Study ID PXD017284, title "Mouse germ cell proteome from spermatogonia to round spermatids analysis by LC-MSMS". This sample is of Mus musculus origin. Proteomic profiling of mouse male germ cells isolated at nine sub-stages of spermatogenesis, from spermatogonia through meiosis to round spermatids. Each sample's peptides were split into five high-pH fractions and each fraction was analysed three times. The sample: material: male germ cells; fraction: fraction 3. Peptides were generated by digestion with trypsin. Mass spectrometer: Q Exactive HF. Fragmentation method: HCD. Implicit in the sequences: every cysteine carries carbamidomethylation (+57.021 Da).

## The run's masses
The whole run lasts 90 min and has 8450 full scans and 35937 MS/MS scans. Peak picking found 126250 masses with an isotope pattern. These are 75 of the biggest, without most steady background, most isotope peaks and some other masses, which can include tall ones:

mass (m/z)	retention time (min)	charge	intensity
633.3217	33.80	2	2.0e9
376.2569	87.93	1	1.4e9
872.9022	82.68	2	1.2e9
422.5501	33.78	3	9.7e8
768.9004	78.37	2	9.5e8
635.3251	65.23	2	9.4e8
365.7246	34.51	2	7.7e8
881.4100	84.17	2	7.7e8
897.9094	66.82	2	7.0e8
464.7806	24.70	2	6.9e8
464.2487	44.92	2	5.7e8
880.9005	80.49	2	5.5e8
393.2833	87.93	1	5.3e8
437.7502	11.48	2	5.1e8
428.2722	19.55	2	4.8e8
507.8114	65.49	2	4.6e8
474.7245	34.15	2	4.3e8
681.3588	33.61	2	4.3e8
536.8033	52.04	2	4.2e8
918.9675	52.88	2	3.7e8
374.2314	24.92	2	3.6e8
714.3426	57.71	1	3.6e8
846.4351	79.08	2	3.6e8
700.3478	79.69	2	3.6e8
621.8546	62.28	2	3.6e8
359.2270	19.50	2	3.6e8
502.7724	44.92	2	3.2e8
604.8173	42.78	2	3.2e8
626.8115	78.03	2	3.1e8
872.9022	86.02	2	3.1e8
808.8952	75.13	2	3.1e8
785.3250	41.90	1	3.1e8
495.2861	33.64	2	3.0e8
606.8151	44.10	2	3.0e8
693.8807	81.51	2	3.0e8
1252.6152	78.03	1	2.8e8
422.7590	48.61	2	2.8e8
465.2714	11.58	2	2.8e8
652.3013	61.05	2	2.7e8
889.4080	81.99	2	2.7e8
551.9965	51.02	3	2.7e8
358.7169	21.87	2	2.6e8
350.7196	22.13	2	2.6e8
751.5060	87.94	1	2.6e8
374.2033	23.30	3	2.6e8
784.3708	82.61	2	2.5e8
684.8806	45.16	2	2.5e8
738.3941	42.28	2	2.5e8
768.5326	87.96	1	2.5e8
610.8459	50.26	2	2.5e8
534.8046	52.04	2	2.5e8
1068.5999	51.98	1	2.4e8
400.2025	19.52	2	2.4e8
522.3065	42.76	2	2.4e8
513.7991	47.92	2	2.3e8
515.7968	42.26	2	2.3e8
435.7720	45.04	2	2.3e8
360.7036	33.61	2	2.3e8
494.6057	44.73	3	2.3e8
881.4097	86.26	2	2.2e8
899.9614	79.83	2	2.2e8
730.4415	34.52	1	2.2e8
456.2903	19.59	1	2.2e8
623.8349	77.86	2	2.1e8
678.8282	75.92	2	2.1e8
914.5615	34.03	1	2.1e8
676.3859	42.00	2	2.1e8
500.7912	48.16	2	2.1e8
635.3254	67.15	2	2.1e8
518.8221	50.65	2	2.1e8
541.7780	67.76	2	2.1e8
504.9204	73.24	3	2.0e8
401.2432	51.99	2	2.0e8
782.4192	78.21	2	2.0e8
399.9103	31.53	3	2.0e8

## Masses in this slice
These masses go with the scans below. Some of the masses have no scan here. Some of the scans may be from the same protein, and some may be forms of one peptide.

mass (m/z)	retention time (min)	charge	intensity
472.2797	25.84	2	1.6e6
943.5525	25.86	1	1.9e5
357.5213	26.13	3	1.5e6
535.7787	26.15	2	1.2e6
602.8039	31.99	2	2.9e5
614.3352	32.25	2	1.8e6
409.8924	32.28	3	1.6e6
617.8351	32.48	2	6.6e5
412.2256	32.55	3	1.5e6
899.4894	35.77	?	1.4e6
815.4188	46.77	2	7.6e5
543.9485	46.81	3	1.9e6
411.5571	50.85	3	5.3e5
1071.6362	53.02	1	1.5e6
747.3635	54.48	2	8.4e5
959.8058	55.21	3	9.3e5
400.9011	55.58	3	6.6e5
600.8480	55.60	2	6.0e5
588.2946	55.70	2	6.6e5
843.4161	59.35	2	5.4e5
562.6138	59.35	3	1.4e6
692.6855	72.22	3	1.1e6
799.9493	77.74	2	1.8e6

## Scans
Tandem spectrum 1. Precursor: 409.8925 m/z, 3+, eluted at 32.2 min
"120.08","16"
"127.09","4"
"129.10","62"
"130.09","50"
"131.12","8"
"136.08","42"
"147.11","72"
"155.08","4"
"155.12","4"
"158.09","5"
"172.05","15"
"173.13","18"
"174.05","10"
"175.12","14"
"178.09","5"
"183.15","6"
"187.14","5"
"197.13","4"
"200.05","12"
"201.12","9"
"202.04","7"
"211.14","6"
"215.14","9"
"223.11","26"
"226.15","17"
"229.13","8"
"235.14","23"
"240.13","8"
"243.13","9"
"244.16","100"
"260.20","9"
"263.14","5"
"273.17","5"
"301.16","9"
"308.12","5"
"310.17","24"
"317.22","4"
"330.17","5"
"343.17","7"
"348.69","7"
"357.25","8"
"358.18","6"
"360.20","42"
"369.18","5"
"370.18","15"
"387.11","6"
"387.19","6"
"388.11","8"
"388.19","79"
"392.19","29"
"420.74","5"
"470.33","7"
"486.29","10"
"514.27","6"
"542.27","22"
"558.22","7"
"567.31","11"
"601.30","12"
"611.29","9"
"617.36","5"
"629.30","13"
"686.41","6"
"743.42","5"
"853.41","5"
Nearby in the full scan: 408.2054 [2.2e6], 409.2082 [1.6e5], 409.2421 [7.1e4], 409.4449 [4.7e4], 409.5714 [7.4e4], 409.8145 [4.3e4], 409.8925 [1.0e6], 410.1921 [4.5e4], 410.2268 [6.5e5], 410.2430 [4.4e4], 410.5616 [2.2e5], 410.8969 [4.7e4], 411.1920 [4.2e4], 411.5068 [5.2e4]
Peptide call: RGSSPGSLEIPK
Reliability: 0.99
Not ruled out: -
Peak identities:
"120.08","16" unknown
"127.09","4" int PG-28
"129.10","62" y(1)-18
"130.09","50" y(1)-17
"131.12","8" unknown
"136.08","42" unknown
"147.11","72" y(1)
"155.08","4" int PG
"155.12","4" unknown
"158.09","5" unknown
"172.05","15" unknown
"173.13","18" int SL-28
"174.05","10" unknown
"175.12","14" unknown
"178.09","5" unknown
"183.15","6" int IP-28
"187.14","5" unknown
"197.13","4" unknown
"200.05","12" unknown
"201.12","9" int SL
"202.04","7" unknown
"211.14","6" int IP
"215.14","9" int LE-28
"223.11","26" unknown
"226.15","17" y(2)-18
"229.13","8" unknown
"235.14","23" unknown
"240.13","8" unknown
"243.13","9" int LE
"244.16","100" y(2)
"260.20","9" unknown
"263.14","5" unknown
"273.17","5" a(3)
"301.16","9" b(3)
"308.12","5" unknown
"310.17","24" unknown
"317.22","4" unknown
"330.17","5" int SLE
"343.17","7" unknown
"348.69","7" unknown
"357.25","8" y(3)
"358.18","6" unknown
"360.20","42" a(4)
"369.18","5" unknown
"370.18","15" b(4)-18
"387.11","6" unknown
"387.19","6" int GSLE
"388.11","8" unknown
"388.19","79" b(4)
"392.19","29" unknown
"420.74","5" unknown
"470.33","7" unknown
"486.29","10" y(4)
"514.27","6" a(6)
"542.27","22" b(6)
"558.22","7" unknown
"567.31","11" unknown
"601.30","12" a(7)
"611.29","9" b(7)-18
"617.36","5" unknown
"629.30","13" b(7)
"686.41","6" y(6)
"743.42","5" y(7)
"853.41","5" b(9)-18

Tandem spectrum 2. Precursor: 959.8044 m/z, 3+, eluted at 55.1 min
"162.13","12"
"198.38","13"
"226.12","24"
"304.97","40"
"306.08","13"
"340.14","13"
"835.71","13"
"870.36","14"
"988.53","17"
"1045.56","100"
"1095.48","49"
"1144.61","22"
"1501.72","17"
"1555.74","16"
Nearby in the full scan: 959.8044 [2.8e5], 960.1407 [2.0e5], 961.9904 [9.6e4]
Peptide call: AMHAPSTSSPQPLAGGNEVGPSTQLSSLR
Reliability: 0.60
Not ruled out: -
Peak identities:
"162.13","12" unknown
"198.38","13" unknown
"226.12","24" int PQ
"304.97","40" unknown
"306.08","13" unknown
"340.14","13" b(3)
"835.71","13" unknown
"870.36","14" b(9)
"988.53","17" y(9)
"1045.56","100" y(10)
"1095.48","49" b(11)
"1144.61","22" y(11)
"1501.72","17" y(15)
"1555.74","16" y(16)-17

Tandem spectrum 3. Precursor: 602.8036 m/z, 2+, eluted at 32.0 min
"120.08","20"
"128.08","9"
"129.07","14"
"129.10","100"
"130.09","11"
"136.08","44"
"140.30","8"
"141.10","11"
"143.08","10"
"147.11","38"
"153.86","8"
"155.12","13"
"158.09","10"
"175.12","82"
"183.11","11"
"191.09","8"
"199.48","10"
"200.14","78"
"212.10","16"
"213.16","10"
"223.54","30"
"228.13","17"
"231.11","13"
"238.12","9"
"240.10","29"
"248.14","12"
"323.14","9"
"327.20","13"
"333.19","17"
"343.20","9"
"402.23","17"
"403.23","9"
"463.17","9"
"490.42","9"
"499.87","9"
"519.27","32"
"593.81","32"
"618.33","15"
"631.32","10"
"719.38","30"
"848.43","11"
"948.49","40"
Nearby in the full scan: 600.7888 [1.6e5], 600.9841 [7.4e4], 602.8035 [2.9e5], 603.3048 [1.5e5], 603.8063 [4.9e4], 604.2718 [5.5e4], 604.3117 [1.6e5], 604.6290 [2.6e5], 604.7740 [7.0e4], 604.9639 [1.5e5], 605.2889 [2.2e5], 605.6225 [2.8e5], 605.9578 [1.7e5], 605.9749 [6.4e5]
Peptide call: QQTQTVWGTR
Reliability: 0.99
Not ruled out: -
Peak identities:
"120.08","20" unknown
"128.08","9" unknown
"129.07","14" unknown
"129.10","100" unknown
"130.09","11" unknown
"136.08","44" unknown
"140.30","8" unknown
"141.10","11" unknown
"143.08","10" unknown
"147.11","38" unknown
"153.86","8" unknown
"155.12","13" unknown
"158.09","10" y(1)-17
"175.12","82" y(1)
"183.11","11" unknown
"191.09","8" unknown
"199.48","10" unknown
"200.14","78" unknown
"212.10","16" unknown
"213.16","10" unknown
"223.54","30" unknown
"228.13","17" unknown
"231.11","13" unknown
"238.12","9" unknown
"240.10","29" b(2)-17
"248.14","12" unknown
"323.14","9" unknown
"327.20","13" unknown
"333.19","17" y(3)
"343.20","9" unknown
"402.23","17" unknown
"403.23","9" unknown
"463.17","9" unknown
"490.42","9" unknown
"499.87","9" unknown
"519.27","32" y(4)
"593.81","32" unknown
"618.33","15" y(5)
"631.32","10" unknown
"719.38","30" y(6)
"848.43","11" unknown
"948.49","40" y(8)

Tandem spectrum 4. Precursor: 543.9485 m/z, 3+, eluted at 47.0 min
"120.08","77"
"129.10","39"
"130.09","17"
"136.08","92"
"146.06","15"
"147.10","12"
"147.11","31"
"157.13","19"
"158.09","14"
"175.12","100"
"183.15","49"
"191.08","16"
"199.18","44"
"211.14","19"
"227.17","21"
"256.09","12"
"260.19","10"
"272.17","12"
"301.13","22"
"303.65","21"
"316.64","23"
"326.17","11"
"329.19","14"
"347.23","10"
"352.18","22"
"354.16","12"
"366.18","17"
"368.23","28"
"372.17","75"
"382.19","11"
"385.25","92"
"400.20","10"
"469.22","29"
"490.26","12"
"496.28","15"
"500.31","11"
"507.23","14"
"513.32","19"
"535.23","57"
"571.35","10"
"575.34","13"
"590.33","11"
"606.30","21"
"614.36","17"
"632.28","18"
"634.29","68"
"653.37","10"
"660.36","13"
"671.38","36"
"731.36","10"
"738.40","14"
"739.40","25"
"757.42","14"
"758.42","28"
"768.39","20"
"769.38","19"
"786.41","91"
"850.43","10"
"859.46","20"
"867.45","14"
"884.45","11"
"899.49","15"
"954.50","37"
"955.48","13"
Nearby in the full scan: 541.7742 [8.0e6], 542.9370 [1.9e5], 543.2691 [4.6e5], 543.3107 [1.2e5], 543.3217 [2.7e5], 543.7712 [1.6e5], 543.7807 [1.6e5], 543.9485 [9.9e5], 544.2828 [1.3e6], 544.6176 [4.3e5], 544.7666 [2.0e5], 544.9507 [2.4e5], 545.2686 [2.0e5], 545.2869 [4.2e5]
Peptide call: AYHYVPLN(deam)GTQPIR
Reliability: 0.90
Not ruled out: -
Peak identities:
"120.08","77" unknown
"129.10","39" unknown
"130.09","17" unknown
"136.08","92" imm(Y)
"146.06","15" unknown
"147.10","12" unknown
"147.11","31" unknown
"157.13","19" unknown
"158.09","14" y(1)-17
"175.12","100" y(1)
"183.15","49" int PL-28
"191.08","16" unknown
"199.18","44" unknown
"211.14","19" int PL
"227.17","21" unknown
"256.09","12" unknown
"260.19","10" unknown
"272.17","12" unknown
"301.13","22" int YH
"303.65","21" unknown
"316.64","23" unknown
"326.17","11" int PLN(deam)
"329.19","14" unknown
"347.23","10" unknown
"352.18","22" unknown
"354.16","12" b(3)-18
"366.18","17" b(6)^2+
"368.23","28" y(3)-17
"372.17","75" b(3)
"382.19","11" unknown
"385.25","92" y(3)
"400.20","10" int HYV
"469.22","29" unknown
"490.26","12" y(9)-17^2+
"496.28","15" y(4)-17
"500.31","11" unknown
"507.23","14" a(4)
"513.32","19" y(4)
"535.23","57" b(4)
"571.35","10" unknown
"575.34","13" unknown
"590.33","11" unknown
"606.30","21" a(5)
"614.36","17" y(5)
"632.28","18" unknown
"634.29","68" b(5)
"653.37","10" y(6)-18
"660.36","13" unknown
"671.38","36" y(6)
"731.36","10" b(6)
"738.40","14" unknown
"739.40","25" unknown
"757.42","14" unknown
"758.42","28" unknown
"768.39","20" y(7)-18
"769.38","19" y(7)-17
"786.41","91" y(7)
"850.43","10" unknown
"859.46","20" unknown
"867.45","14" unknown
"884.45","11" unknown
"899.49","15" y(8)
"954.50","37" unknown
"955.48","13" unknown

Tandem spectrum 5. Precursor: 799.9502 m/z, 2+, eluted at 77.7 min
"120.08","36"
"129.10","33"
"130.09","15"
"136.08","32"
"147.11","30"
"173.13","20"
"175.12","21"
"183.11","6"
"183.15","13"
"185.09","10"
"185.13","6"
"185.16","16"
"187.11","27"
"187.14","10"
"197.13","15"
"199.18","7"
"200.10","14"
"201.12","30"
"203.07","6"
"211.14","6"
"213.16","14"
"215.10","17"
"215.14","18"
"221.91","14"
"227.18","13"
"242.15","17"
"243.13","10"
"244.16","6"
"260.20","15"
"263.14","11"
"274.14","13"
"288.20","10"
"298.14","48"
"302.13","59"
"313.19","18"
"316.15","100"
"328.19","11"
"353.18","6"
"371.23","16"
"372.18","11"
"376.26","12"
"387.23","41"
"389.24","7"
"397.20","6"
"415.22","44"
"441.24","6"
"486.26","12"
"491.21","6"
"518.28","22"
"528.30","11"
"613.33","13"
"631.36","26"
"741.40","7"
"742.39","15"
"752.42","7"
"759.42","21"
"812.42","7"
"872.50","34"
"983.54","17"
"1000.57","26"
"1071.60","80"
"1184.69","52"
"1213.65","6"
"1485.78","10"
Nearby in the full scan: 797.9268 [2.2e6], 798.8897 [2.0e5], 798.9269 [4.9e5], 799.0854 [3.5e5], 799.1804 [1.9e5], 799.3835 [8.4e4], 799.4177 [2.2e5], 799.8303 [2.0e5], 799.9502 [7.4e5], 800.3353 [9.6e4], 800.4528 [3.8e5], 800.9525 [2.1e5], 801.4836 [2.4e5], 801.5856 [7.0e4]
Peptide call: ISDVLAQLQLEEIK
Reliability: 0.99
Not ruled out: -
Peak identities:
"120.08","36" unknown
"129.10","33" y(1)-18
"130.09","15" y(1)-17
"136.08","32" unknown
"147.11","30" y(1)
"173.13","20" a(2)
"175.12","21" unknown
"183.11","6" b(2)-18
"183.15","13" unknown
"185.09","10" unknown
"185.13","6" int LA
"185.16","16" int VL-28
"187.11","27" int DV-28
"187.14","10" unknown
"197.13","15" unknown
"199.18","7" unknown
"200.10","14" int AQ
"201.12","30" b(2)
"203.07","6" int SD
"211.14","6" unknown
"213.16","14" int VL
"215.10","17" int DV
"215.14","18" int LE-28
"221.91","14" unknown
"227.18","13" unknown
"242.15","17" int QL
"243.13","10" int LE
"244.16","6" unknown
"260.20","15" y(2)
"263.14","11" unknown
"274.14","13" unknown
"288.20","10" unknown
"298.14","48" b(3)-18
"302.13","59" int SDV
"313.19","18" int LAQ
"316.15","100" b(3)
"328.19","11" int DVL
"353.18","6" unknown
"371.23","16" y(3)-18
"372.18","11" int LEE
"376.26","12" unknown
"387.23","41" a(4)
"389.24","7" y(3)
"397.20","6" b(4)-18
"415.22","44" b(4)
"441.24","6" int AQLQ
"486.26","12" unknown
"491.21","6" unknown
"518.28","22" y(4)
"528.30","11" b(5)
"613.33","13" unknown
"631.36","26" y(5)
"741.40","7" unknown
"742.39","15" y(6)-17
"752.42","7" unknown
"759.42","21" y(6)
"812.42","7" unknown
"872.50","34" y(7)
"983.54","17" y(8)-17
"1000.57","26" y(8)
"1071.60","80" y(9)
"1184.69","52" y(10)
"1213.65","6" unknown
"1485.78","10" unknown

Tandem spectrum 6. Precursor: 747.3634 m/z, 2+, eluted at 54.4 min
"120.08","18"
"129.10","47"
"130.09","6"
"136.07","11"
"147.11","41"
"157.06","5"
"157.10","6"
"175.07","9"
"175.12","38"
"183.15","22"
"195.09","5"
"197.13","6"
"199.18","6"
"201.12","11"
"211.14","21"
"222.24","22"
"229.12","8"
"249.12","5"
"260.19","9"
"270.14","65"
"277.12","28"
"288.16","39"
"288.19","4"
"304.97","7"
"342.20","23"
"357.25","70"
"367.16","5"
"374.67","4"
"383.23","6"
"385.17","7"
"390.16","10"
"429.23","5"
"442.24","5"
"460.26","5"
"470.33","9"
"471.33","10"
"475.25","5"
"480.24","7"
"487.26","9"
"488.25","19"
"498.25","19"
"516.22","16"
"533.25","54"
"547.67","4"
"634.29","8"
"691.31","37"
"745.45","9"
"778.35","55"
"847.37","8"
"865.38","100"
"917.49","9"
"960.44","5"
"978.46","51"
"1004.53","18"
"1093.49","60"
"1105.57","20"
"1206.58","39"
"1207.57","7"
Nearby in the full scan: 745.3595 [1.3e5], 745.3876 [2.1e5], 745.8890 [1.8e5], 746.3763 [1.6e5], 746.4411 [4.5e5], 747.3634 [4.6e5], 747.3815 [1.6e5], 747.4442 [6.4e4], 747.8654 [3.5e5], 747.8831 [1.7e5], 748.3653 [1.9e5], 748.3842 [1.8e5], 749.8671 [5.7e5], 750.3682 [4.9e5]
Peptide call: SSILDLSSGTPCTR
Reliability: 0.99
Not ruled out: -
Peak identities:
"120.08","18" unknown
"129.10","47" unknown
"130.09","6" unknown
"136.07","11" unknown
"147.11","41" unknown
"157.06","5" b(2)-18
"157.10","6" unknown
"175.07","9" b(2)
"175.12","38" y(1)
"183.15","22" unknown
"195.09","5" unknown
"197.13","6" unknown
"199.18","6" unknown
"201.12","11" int SI
"211.14","21" unknown
"222.24","22" unknown
"229.12","8" int LD
"249.12","5" unknown
"260.19","9" unknown
"270.14","65" b(3)-18
"277.12","28" unknown
"288.16","39" b(3)
"288.19","4" unknown
"304.97","7" unknown
"342.20","23" int ILD
"357.25","70" unknown
"367.16","5" unknown
"374.67","4" unknown
"383.23","6" b(4)-18
"385.17","7" unknown
"390.16","10" unknown
"429.23","5" int SILD
"442.24","5" unknown
"460.26","5" unknown
"470.33","9" unknown
"471.33","10" unknown
"475.25","5" unknown
"480.24","7" unknown
"487.26","9" unknown
"488.25","19" unknown
"498.25","19" b(5)-18
"516.22","16" y(4)-17
"533.25","54" y(4)
"547.67","4" unknown
"634.29","8" y(5)
"691.31","37" y(6)
"745.45","9" unknown
"778.35","55" y(7)
"847.37","8" y(8)-18
"865.38","100" y(8)
"917.49","9" unknown
"960.44","5" unknown
"978.46","51" y(9)
"1004.53","18" unknown
"1093.49","60" y(10)
"1105.57","20" unknown
"1206.58","39" y(11)
"1207.57","7" unknown

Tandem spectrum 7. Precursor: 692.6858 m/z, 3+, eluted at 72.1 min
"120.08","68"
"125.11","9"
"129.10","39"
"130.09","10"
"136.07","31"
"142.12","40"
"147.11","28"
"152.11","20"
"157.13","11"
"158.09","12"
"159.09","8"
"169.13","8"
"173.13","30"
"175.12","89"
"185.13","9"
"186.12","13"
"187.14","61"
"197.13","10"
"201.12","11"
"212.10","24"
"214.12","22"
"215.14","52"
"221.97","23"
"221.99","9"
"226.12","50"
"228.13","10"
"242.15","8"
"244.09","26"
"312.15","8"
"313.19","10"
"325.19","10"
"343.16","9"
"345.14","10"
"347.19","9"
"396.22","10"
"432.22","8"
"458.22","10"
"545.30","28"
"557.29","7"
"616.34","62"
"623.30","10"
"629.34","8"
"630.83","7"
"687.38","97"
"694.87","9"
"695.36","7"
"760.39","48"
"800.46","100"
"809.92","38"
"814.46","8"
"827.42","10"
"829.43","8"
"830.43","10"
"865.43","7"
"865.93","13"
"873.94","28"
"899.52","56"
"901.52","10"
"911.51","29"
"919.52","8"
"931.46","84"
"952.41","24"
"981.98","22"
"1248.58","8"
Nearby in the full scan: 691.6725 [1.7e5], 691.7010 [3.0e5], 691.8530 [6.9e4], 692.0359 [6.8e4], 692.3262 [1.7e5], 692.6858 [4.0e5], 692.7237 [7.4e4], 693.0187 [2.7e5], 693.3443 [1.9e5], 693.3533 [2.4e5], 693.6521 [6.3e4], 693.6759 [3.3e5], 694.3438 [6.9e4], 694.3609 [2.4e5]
Peptide call: no peptide assigned

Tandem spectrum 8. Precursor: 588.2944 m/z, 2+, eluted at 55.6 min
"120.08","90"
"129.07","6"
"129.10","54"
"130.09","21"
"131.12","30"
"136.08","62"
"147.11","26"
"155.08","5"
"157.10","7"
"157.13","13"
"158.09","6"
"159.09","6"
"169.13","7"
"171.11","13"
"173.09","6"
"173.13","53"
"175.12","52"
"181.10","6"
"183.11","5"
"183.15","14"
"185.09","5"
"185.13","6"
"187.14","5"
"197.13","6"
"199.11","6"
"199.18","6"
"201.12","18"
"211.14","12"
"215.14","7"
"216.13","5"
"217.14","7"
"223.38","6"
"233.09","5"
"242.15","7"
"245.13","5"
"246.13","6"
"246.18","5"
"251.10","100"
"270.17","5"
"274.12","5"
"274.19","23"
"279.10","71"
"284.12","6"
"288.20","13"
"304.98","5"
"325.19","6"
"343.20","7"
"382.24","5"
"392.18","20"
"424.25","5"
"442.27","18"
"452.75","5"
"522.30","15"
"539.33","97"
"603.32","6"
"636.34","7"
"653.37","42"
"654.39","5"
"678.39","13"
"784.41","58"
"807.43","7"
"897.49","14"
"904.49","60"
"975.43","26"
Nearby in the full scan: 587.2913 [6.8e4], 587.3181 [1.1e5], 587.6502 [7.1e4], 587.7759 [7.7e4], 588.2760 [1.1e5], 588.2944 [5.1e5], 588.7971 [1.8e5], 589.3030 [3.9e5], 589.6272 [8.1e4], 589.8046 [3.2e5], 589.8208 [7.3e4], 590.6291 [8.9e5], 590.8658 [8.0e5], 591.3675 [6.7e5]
Peptide call: DYIMNPPLGR
Reliability: 0.99
Not ruled out: -
Peak identities:
"120.08","90" unknown
"129.07","6" unknown
"129.10","54" unknown
"130.09","21" unknown
"131.12","30" unknown
"136.08","62" imm(Y)
"147.11","26" unknown
"155.08","5" unknown
"157.10","7" unknown
"157.13","13" unknown
"158.09","6" y(1)-17
"159.09","6" unknown
"169.13","7" unknown
"171.11","13" int LG
"173.09","6" unknown
"173.13","53" unknown
"175.12","52" y(1)
"181.10","6" unknown
"183.11","5" unknown
"183.15","14" int PL-28
"185.09","5" unknown
"185.13","6" unknown
"187.14","5" unknown
"197.13","6" unknown
"199.11","6" unknown
"199.18","6" unknown
"201.12","18" unknown
"211.14","12" int PL
"215.14","7" unknown
"216.13","5" unknown
"217.14","7" int IM-28
"223.38","6" unknown
"233.09","5" unknown
"242.15","7" unknown
"245.13","5" int IM
"246.13","6" unknown
"246.18","5" unknown
"251.10","100" a(2)
"270.17","5" y(5)^2+
"274.12","5" unknown
"274.19","23" unknown
"279.10","71" b(2)
"284.12","6" unknown
"288.20","13" unknown
"304.98","5" unknown
"325.19","6" unknown
"343.20","7" unknown
"382.24","5" unknown
"392.18","20" b(3)
"424.25","5" unknown
"442.27","18" y(4)
"452.75","5" unknown
"522.30","15" y(5)-17
"539.33","97" y(5)
"603.32","6" unknown
"636.34","7" y(6)-17
"653.37","42" y(6)
"654.39","5" unknown
"678.39","13" unknown
"784.41","58" y(7)
"807.43","7" unknown
"897.49","14" y(8)
"904.49","60" unknown
"975.43","26" unknown

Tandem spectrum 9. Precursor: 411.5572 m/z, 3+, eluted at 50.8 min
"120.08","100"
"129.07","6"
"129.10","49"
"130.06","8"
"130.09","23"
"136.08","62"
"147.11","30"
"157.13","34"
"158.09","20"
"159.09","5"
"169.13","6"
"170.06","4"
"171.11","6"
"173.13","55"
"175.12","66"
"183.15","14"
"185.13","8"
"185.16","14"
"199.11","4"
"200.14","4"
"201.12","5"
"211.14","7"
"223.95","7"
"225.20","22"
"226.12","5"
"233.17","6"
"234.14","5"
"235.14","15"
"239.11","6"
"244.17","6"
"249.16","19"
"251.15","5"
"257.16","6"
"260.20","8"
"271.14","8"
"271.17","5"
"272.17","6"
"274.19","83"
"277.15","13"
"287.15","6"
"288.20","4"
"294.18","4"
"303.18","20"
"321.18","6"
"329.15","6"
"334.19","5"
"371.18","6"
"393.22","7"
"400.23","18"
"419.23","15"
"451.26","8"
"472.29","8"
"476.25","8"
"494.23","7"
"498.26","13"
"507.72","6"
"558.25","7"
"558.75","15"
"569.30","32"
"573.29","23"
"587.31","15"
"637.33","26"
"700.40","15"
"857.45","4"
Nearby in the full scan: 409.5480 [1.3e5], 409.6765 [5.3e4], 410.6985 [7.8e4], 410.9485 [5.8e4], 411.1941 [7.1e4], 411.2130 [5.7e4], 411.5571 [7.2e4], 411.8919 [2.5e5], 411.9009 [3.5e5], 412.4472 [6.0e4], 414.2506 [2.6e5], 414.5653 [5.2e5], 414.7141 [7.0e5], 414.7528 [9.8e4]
Peptide call: IYVGNLPSDVR
Reliability: 0.99
Not ruled out: -
Peak identities:
"120.08","100" unknown
"129.07","6" unknown
"129.10","49" unknown
"130.06","8" unknown
"130.09","23" unknown
"136.08","62" imm(Y)
"147.11","30" unknown
"157.13","34" unknown
"158.09","20" y(1)-17
"159.09","5" unknown
"169.13","6" unknown
"170.06","4" unknown
"171.11","6" unknown
"173.13","55" unknown
"175.12","66" y(1)
"183.15","14" unknown
"185.13","8" unknown
"185.16","14" unknown
"199.11","4" unknown
"200.14","4" unknown
"201.12","5" unknown
"211.14","7" unknown
"223.95","7" unknown
"225.20","22" unknown
"226.12","5" unknown
"233.17","6" unknown
"234.14","5" unknown
"235.14","15" unknown
"239.11","6" unknown
"244.17","6" unknown
"249.16","19" a(2)
"251.15","5" unknown
"257.16","6" y(2)-17
"260.20","8" unknown
"271.14","8" int VGN
"271.17","5" unknown
"272.17","6" unknown
"274.19","83" y(2)
"277.15","13" b(2)
"287.15","6" y(5)^2+
"288.20","4" unknown
"294.18","4" unknown
"303.18","20" unknown
"321.18","6" unknown
"329.15","6" unknown
"334.19","5" unknown
"371.18","6" unknown
"393.22","7" unknown
"400.23","18" unknown
"419.23","15" unknown
"451.26","8" unknown
"472.29","8" unknown
"476.25","8" y(4)
"494.23","7" unknown
"498.26","13" unknown
"507.72","6" unknown
"558.25","7" unknown
"558.75","15" unknown
"569.30","32" unknown
"573.29","23" y(5)
"587.31","15" unknown
"637.33","26" unknown
"700.40","15" unknown
"857.45","4" y(8)

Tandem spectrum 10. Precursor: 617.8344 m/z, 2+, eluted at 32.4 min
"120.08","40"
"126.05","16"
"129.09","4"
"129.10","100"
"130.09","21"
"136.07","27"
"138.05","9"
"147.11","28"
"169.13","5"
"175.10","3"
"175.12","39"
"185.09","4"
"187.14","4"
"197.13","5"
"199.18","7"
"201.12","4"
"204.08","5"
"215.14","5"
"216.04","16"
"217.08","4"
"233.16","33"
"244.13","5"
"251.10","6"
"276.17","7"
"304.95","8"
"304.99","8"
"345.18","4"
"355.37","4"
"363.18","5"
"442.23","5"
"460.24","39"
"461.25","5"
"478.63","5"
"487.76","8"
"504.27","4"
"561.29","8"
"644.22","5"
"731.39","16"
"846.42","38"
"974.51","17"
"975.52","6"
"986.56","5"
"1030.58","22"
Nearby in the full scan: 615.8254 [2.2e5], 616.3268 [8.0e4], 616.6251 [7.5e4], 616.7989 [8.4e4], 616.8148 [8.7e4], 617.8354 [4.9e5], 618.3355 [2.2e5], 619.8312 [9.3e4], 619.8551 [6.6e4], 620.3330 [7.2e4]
Peptide call: IFKDLGTPSEK
Reliability: 0.99
Not ruled out: -
Peak identities:
"120.08","40" imm(F)
"126.05","16" unknown
"129.09","4" unknown
"129.10","100" y(1)-18
"130.09","21" y(1)-17
"136.07","27" unknown
"138.05","9" unknown
"147.11","28" y(1)
"169.13","5" unknown
"175.10","3" unknown
"175.12","39" unknown
"185.09","4" int PS
"187.14","4" unknown
"197.13","5" unknown
"199.18","7" unknown
"201.12","4" unknown
"204.08","5" unknown
"215.14","5" unknown
"216.04","16" unknown
"217.08","4" int SE
"233.16","33" a(2)
"244.13","5" int KD
"251.10","6" unknown
"276.17","7" int FK
"304.95","8" unknown
"304.99","8" unknown
"345.18","4" y(3)-18
"355.37","4" unknown
"363.18","5" y(3)
"442.23","5" y(4)-18
"460.24","39" y(4)
"461.25","5" unknown
"478.63","5" unknown
"487.76","8" y(9)^2+
"504.27","4" b(4)
"561.29","8" y(5)
"644.22","5" unknown
"731.39","16" y(7)
"846.42","38" y(8)
"974.51","17" y(9)
"975.52","6" unknown
"986.56","5" unknown
"1030.58","22" unknown

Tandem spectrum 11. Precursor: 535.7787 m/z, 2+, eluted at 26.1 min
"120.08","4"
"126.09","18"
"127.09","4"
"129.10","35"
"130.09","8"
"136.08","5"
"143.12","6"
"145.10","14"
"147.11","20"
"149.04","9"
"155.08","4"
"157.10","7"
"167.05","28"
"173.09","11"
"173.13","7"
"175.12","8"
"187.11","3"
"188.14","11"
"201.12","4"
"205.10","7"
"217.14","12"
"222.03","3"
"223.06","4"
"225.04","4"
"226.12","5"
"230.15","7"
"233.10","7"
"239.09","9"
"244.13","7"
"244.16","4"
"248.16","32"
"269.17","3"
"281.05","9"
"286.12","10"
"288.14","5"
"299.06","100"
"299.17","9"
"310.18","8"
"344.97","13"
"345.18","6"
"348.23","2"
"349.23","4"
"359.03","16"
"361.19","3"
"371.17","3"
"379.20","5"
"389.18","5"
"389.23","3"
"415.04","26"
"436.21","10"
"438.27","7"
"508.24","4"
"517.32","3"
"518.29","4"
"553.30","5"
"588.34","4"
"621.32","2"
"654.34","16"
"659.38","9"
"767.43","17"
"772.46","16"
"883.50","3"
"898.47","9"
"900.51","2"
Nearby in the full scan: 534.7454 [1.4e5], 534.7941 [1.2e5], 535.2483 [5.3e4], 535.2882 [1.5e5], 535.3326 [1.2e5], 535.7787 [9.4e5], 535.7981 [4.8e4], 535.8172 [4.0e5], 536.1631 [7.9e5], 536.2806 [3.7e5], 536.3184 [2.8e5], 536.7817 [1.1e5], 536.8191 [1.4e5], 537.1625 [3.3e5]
Peptide call: ATMLTDKYK
Reliability: 0.99
Not ruled out: -
Peak identities:
"120.08","4" unknown
"126.09","18" unknown
"127.09","4" unknown
"129.10","35" y(1)-18
"130.09","8" y(1)-17
"136.08","5" imm(Y)
"143.12","6" unknown
"145.10","14" a(2)
"147.11","20" y(1)
"149.04","9" unknown
"155.08","4" b(2)-18
"157.10","7" unknown
"167.05","28" unknown
"173.09","11" b(2)
"173.13","7" unknown
"175.12","8" unknown
"187.11","3" unknown
"188.14","11" unknown
"201.12","4" unknown
"205.10","7" unknown
"217.14","12" unknown
"222.03","3" unknown
"223.06","4" unknown
"225.04","4" unknown
"226.12","5" unknown
"230.15","7" unknown
"233.10","7" unknown
"239.09","9" unknown
"244.13","7" unknown
"244.16","4" unknown
"248.16","32" unknown
"269.17","3" unknown
"281.05","9" unknown
"286.12","10" b(3)-18
"288.14","5" unknown
"299.06","100" unknown
"299.17","9" unknown
"310.18","8" y(2)
"344.97","13" unknown
"345.18","6" int TDK
"348.23","2" unknown
"349.23","4" unknown
"359.03","16" unknown
"361.19","3" unknown
"371.17","3" unknown
"379.20","5" unknown
"389.18","5" unknown
"389.23","3" unknown
"415.04","26" unknown
"436.21","10" unknown
"438.27","7" y(3)
"508.24","4" int TDKY
"517.32","3" unknown
"518.29","4" unknown
"553.30","5" y(4)
"588.34","4" unknown
"621.32","2" unknown
"654.34","16" y(5)
"659.38","9" unknown
"767.43","17" y(6)
"772.46","16" unknown
"883.50","3" unknown
"898.47","9" y(7)
"900.51","2" unknown

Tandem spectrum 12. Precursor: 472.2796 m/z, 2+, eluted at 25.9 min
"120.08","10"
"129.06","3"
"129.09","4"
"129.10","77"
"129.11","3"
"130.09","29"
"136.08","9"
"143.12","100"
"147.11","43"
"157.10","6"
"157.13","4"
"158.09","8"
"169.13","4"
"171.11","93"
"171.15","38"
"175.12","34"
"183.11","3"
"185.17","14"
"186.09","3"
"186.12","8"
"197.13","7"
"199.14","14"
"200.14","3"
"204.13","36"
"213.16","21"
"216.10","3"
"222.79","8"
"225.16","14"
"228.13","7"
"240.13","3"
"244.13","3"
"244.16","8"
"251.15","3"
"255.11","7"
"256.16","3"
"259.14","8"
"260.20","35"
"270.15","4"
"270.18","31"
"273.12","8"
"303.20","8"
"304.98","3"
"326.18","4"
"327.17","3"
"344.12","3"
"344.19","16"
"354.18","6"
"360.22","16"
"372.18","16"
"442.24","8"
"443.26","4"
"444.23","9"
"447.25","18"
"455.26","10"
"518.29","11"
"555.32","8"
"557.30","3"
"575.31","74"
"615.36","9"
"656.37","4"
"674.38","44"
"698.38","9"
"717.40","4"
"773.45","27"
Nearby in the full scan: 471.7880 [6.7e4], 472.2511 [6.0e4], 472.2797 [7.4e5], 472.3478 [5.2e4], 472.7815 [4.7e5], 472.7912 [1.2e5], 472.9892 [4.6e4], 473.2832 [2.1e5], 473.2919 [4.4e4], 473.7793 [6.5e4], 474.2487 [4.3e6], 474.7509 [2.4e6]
Peptide call: AVVVGASGVGK
Reliability: 0.99
Not ruled out: -
Peak identities:
"120.08","10" unknown
"129.06","3" int GA
"129.09","4" unknown
"129.10","77" y(1)-18
"129.11","3" unknown
"130.09","29" y(1)-17
"136.08","9" unknown
"143.12","100" a(2)
"147.11","43" y(1)
"157.10","6" int VG
"157.13","4" unknown
"158.09","8" unknown
"169.13","4" unknown
"171.11","93" b(2)
"171.15","38" int VV-28
"175.12","34" unknown
"183.11","3" unknown
"185.17","14" unknown
"186.09","3" unknown
"186.12","8" y(2)-18
"197.13","7" unknown
"199.14","14" int VV
"200.14","3" unknown
"204.13","36" y(2)
"213.16","21" unknown
"216.10","3" int GAS
"222.79","8" unknown
"225.16","14" unknown
"228.13","7" int VGA
"240.13","3" unknown
"244.13","3" int SGV
"244.16","8" unknown
"251.15","3" unknown
"255.11","7" unknown
"256.16","3" int VVG
"259.14","8" unknown
"260.20","35" unknown
"270.15","4" unknown
"270.18","31" b(3)
"273.12","8" int GASG
"303.20","8" y(3)
"304.98","3" unknown
"326.18","4" unknown
"327.17","3" unknown
"344.12","3" unknown
"344.19","16" unknown
"354.18","6" unknown
"360.22","16" y(4)
"372.18","16" unknown
"442.24","8" unknown
"443.26","4" unknown
"444.23","9" unknown
"447.25","18" y(5)
"455.26","10" unknown
"518.29","11" y(6)
"555.32","8" unknown
"557.30","3" y(7)-18
"575.31","74" y(7)
"615.36","9" unknown
"656.37","4" y(8)-18
"674.38","44" y(8)
"698.38","9" unknown
"717.40","4" unknown
"773.45","27" y(9)

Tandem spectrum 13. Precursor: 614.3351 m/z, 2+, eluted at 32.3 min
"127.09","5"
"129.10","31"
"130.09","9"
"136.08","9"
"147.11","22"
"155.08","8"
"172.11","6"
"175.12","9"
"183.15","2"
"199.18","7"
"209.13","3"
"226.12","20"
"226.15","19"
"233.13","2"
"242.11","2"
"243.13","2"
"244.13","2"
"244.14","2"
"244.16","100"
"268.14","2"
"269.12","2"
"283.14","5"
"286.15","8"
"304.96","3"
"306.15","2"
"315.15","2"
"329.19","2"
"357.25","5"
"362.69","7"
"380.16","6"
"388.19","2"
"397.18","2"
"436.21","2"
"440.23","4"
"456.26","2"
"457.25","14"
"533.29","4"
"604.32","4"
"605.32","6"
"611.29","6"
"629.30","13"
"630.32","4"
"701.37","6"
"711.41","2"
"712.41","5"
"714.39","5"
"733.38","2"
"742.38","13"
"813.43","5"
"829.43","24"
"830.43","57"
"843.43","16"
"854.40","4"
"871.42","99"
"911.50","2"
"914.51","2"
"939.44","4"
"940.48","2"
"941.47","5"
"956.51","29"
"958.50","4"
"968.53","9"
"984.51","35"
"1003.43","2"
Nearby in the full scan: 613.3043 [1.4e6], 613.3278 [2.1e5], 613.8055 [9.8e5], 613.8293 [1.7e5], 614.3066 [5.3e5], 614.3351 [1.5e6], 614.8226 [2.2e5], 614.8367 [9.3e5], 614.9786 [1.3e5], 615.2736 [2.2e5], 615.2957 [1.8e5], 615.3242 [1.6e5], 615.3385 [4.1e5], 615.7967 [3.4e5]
The same neutral mass as scan 1, at another charge and at about the same time. Shared peaks include that scan's b(4), b(7), y(1), y(2) and y(3).
Peptide call: RGSSPGSLEIPK
Reliability: 0.99
Not ruled out: -
Peak identities:
"127.09","5" int PG-28
"129.10","31" y(1)-18
"130.09","9" y(1)-17
"136.08","9" unknown
"147.11","22" y(1)
"155.08","8" int PG
"172.11","6" unknown
"175.12","9" unknown
"183.15","2" unknown
"199.18","7" unknown
"209.13","3" unknown
"226.12","20" unknown
"226.15","19" y(2)-18
"233.13","2" unknown
"242.11","2" int SPG
"243.13","2" int LE
"244.13","2" unknown
"244.14","2" unknown
"244.16","100" y(2)
"268.14","2" unknown
"269.12","2" unknown
"283.14","5" unknown
"286.15","8" unknown
"304.96","3" unknown
"306.15","2" b(7)-18^2+
"315.15","2" b(7)^2+
"329.19","2" unknown
"357.25","5" y(3)
"362.69","7" b(8)-18^2+
"380.16","6" unknown
"388.19","2" b(4)
"397.18","2" unknown
"436.21","2" b(9)^2+
"440.23","4" unknown
"456.26","2" unknown
"457.25","14" unknown
"533.29","4" unknown
"604.32","4" unknown
"605.32","6" unknown
"611.29","6" b(7)-18
"629.30","13" b(7)
"630.32","4" unknown
"701.37","6" unknown
"711.41","2" unknown
"712.41","5" unknown
"714.39","5" a(8)
"733.38","2" unknown
"742.38","13" b(8)
"813.43","5" unknown
"829.43","24" unknown
"830.43","57" unknown
"843.43","16" a(9)
"854.40","4" b(9)-17
"871.42","99" b(9)
"911.50","2" unknown
"914.51","2" unknown
"939.44","4" unknown
"940.48","2" unknown
"941.47","5" unknown
"956.51","29" a(10)
"958.50","4" unknown
"968.53","9" unknown
"984.51","35" b(10)
"1003.43","2" unknown
Another precursor seems to contribute: GGGPQPQFPGQR (2+, m/z 613.30): y(1) 175.12, b(4) 269.12, y(4) 457.25, y(5) 604.32, y(7) 829.43

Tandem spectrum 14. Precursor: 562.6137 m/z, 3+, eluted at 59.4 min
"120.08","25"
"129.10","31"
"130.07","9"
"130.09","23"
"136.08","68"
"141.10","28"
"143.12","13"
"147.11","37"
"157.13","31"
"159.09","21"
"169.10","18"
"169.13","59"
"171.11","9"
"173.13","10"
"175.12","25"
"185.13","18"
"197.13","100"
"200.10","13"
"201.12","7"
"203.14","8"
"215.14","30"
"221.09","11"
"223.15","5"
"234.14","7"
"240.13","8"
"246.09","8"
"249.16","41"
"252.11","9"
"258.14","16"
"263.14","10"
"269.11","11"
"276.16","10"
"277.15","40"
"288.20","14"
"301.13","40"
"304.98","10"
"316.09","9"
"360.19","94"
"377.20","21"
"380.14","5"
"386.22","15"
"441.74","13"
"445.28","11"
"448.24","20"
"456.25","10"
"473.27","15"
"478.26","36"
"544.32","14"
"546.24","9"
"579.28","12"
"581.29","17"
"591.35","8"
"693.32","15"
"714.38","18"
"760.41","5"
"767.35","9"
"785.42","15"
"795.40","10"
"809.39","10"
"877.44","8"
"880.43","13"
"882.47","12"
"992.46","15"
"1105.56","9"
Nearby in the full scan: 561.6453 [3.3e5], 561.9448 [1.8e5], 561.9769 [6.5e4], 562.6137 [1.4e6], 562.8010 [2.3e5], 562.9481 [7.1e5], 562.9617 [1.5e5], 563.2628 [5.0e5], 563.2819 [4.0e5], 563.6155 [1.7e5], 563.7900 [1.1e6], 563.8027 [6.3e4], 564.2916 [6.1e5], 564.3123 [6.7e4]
Peptide call: LAQMHLDALNMATEK
Reliability: 0.99
Not ruled out: -
Peak identities:
"120.08","25" unknown
"129.10","31" y(1)-18
"130.07","9" unknown
"130.09","23" y(1)-17
"136.08","68" unknown
"141.10","28" unknown
"143.12","13" unknown
"147.11","37" y(1)
"157.13","31" a(2)
"159.09","21" unknown
"169.10","18" unknown
"169.13","59" unknown
"171.11","9" unknown
"173.13","10" unknown
"175.12","25" unknown
"185.13","18" b(2)
"197.13","100" unknown
"200.10","13" unknown
"201.12","7" unknown
"203.14","8" unknown
"215.14","30" unknown
"221.09","11" unknown
"223.15","5" unknown
"234.14","7" unknown
"240.13","8" unknown
"246.09","8" unknown
"249.16","41" unknown
"252.11","9" unknown
"258.14","16" y(2)-18
"263.14","10" unknown
"269.11","11" unknown
"276.16","10" y(2)
"277.15","40" unknown
"288.20","14" unknown
"301.13","40" unknown
"304.98","10" unknown
"316.09","9" unknown
"360.19","94" unknown
"377.20","21" y(3)
"380.14","5" unknown
"386.22","15" unknown
"441.74","13" unknown
"445.28","11" unknown
"448.24","20" y(4)
"456.25","10" unknown
"473.27","15" unknown
"478.26","36" unknown
"544.32","14" unknown
"546.24","9" unknown
"579.28","12" y(5)
"581.29","17" b(5)
"591.35","8" unknown
"693.32","15" y(6)
"714.38","18" unknown
"760.41","5" unknown
"767.35","9" unknown
"785.42","15" unknown
"795.40","10" unknown
"809.39","10" b(7)
"877.44","8" y(8)
"880.43","13" b(8)
"882.47","12" unknown
"992.46","15" y(9)
"1105.56","9" y(10)

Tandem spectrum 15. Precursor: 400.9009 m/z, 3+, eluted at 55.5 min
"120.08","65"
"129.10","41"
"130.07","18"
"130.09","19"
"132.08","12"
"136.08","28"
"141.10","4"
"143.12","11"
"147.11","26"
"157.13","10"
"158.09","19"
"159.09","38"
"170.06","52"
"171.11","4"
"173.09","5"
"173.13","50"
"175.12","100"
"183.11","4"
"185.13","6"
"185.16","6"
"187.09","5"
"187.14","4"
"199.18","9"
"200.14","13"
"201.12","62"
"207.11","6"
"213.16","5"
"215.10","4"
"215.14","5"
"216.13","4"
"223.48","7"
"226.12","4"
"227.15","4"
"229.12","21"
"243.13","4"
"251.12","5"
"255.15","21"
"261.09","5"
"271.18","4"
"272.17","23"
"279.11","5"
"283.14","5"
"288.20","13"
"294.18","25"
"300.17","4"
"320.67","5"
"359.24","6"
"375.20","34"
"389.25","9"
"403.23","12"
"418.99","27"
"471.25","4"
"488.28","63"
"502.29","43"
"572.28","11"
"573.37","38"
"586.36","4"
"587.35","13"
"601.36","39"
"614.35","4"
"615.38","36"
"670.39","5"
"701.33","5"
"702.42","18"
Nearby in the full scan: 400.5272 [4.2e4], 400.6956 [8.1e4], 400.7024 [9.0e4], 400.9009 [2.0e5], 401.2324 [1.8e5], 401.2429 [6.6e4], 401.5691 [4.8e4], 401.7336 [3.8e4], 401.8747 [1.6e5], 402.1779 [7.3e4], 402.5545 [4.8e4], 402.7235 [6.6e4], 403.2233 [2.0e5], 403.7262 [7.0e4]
Peptide call: SKDVLAVLAER
Reliability: 0.98
Not ruled out: -
Peak identities:
"120.08","65" unknown
"129.10","41" unknown
"130.07","18" unknown
"130.09","19" unknown
"132.08","12" unknown
"136.08","28" unknown
"141.10","4" unknown
"143.12","11" unknown
"147.11","26" unknown
"157.13","10" unknown
"158.09","19" y(1)-17
"159.09","38" unknown
"170.06","52" unknown
"171.11","4" unknown
"173.09","5" unknown
"173.13","50" unknown
"175.12","100" y(1)
"183.11","4" unknown
"185.13","6" unknown
"185.16","6" unknown
"187.09","5" unknown
"187.14","4" unknown
"199.18","9" unknown
"200.14","13" unknown
"201.12","62" unknown
"207.11","6" unknown
"213.16","5" unknown
"215.10","4" unknown
"215.14","5" unknown
"216.13","4" b(2)
"223.48","7" unknown
"226.12","4" unknown
"227.15","4" unknown
"229.12","21" unknown
"243.13","4" unknown
"251.12","5" unknown
"255.15","21" unknown
"261.09","5" unknown
"271.18","4" unknown
"272.17","23" unknown
"279.11","5" unknown
"283.14","5" unknown
"288.20","13" unknown
"294.18","25" y(5)^2+
"300.17","4" unknown
"320.67","5" unknown
"359.24","6" unknown
"375.20","34" y(3)
"389.25","9" unknown
"403.23","12" unknown
"418.99","27" unknown
"471.25","4" y(4)-17
"488.28","63" y(4)
"502.29","43" unknown
"572.28","11" unknown
"573.37","38" unknown
"586.36","4" a(6)
"587.35","13" y(5)
"601.36","39" unknown
"614.35","4" b(6)
"615.38","36" unknown
"670.39","5" unknown
"701.33","5" unknown
"702.42","18" unknown

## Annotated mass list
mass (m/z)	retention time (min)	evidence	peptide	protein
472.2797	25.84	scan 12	AVVVGASGVGK	Eras
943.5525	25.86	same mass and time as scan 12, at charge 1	AVVVGASGVGK	Eras
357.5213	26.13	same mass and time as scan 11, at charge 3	ATMLTDKYK	Ralgapa1
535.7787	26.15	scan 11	ATMLTDKYK	Ralgapa1
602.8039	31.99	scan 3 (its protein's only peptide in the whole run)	QQTQTVWGTR	Carf (rests on one peptide)
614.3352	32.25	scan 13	RGSSPGSLEIPK	Ralgapa1
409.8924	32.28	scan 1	RGSSPGSLEIPK	Ralgapa1
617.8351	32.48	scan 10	IFKDLGTPSEK	Cdk11b
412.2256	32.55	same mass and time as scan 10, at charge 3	IFKDLGTPSEK	Cdk11b
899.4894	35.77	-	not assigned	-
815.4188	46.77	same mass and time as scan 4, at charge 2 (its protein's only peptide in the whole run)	AYHYVPLN(deam)GTQPIR	Fam221a (rests on one peptide)
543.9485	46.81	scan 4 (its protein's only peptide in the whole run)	AYHYVPLN(deam)GTQPIR	Fam221a (rests on one peptide)
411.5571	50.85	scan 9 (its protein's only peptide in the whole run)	IYVGNLPSDVR	Srsf9 (rests on one peptide)
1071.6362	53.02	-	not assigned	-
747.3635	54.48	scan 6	SSILDLSSGTPCTR	Eras
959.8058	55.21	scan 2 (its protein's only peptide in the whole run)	AMHAPSTSSPQPLAGGNEVGPSTQLSSLR (uncertain)	Fam221a, if the peptide is right (rests on one peptide)
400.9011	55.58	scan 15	SKDVLAVLAER	Ccdc15
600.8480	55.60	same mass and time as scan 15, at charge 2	SKDVLAVLAER	Ccdc15
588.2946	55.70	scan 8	DYIMNPPLGR	Tmem161b
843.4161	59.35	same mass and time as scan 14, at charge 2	LAQMHLDALNMATEK	Tmem161b
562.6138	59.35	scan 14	LAQMHLDALNMATEK	Tmem161b
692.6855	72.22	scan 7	not assigned	-
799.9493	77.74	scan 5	ISDVLAQLQLEEIK	Ccdc15

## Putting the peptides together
- Scans 1, 11 and 13: 2 peptides of Ral GTPase-activating protein subunit alpha-1 (Ralgapa1, Q6GYP7). These scans cover residues 857-868 and 1133-1141 of its 2035 residues.
- Scans 5 and 15: 2 peptides of Coiled-coil domain-containing protein 15 (Ccdc15, Q8C9M2). These scans cover residues 26-36 and 691-704 of its 810 residues.
- Scans 6 and 12: 2 peptides of GTPase ERas (Eras, Q7TN89). These scans cover residues 7-20 and 44-54 of its 227 residues.
- Scans 8 and 14: 2 peptides of Transmembrane protein 161B (Tmem161b, Q8C2L6). These scans cover residues 250-264 and 291-300 of its 487 residues.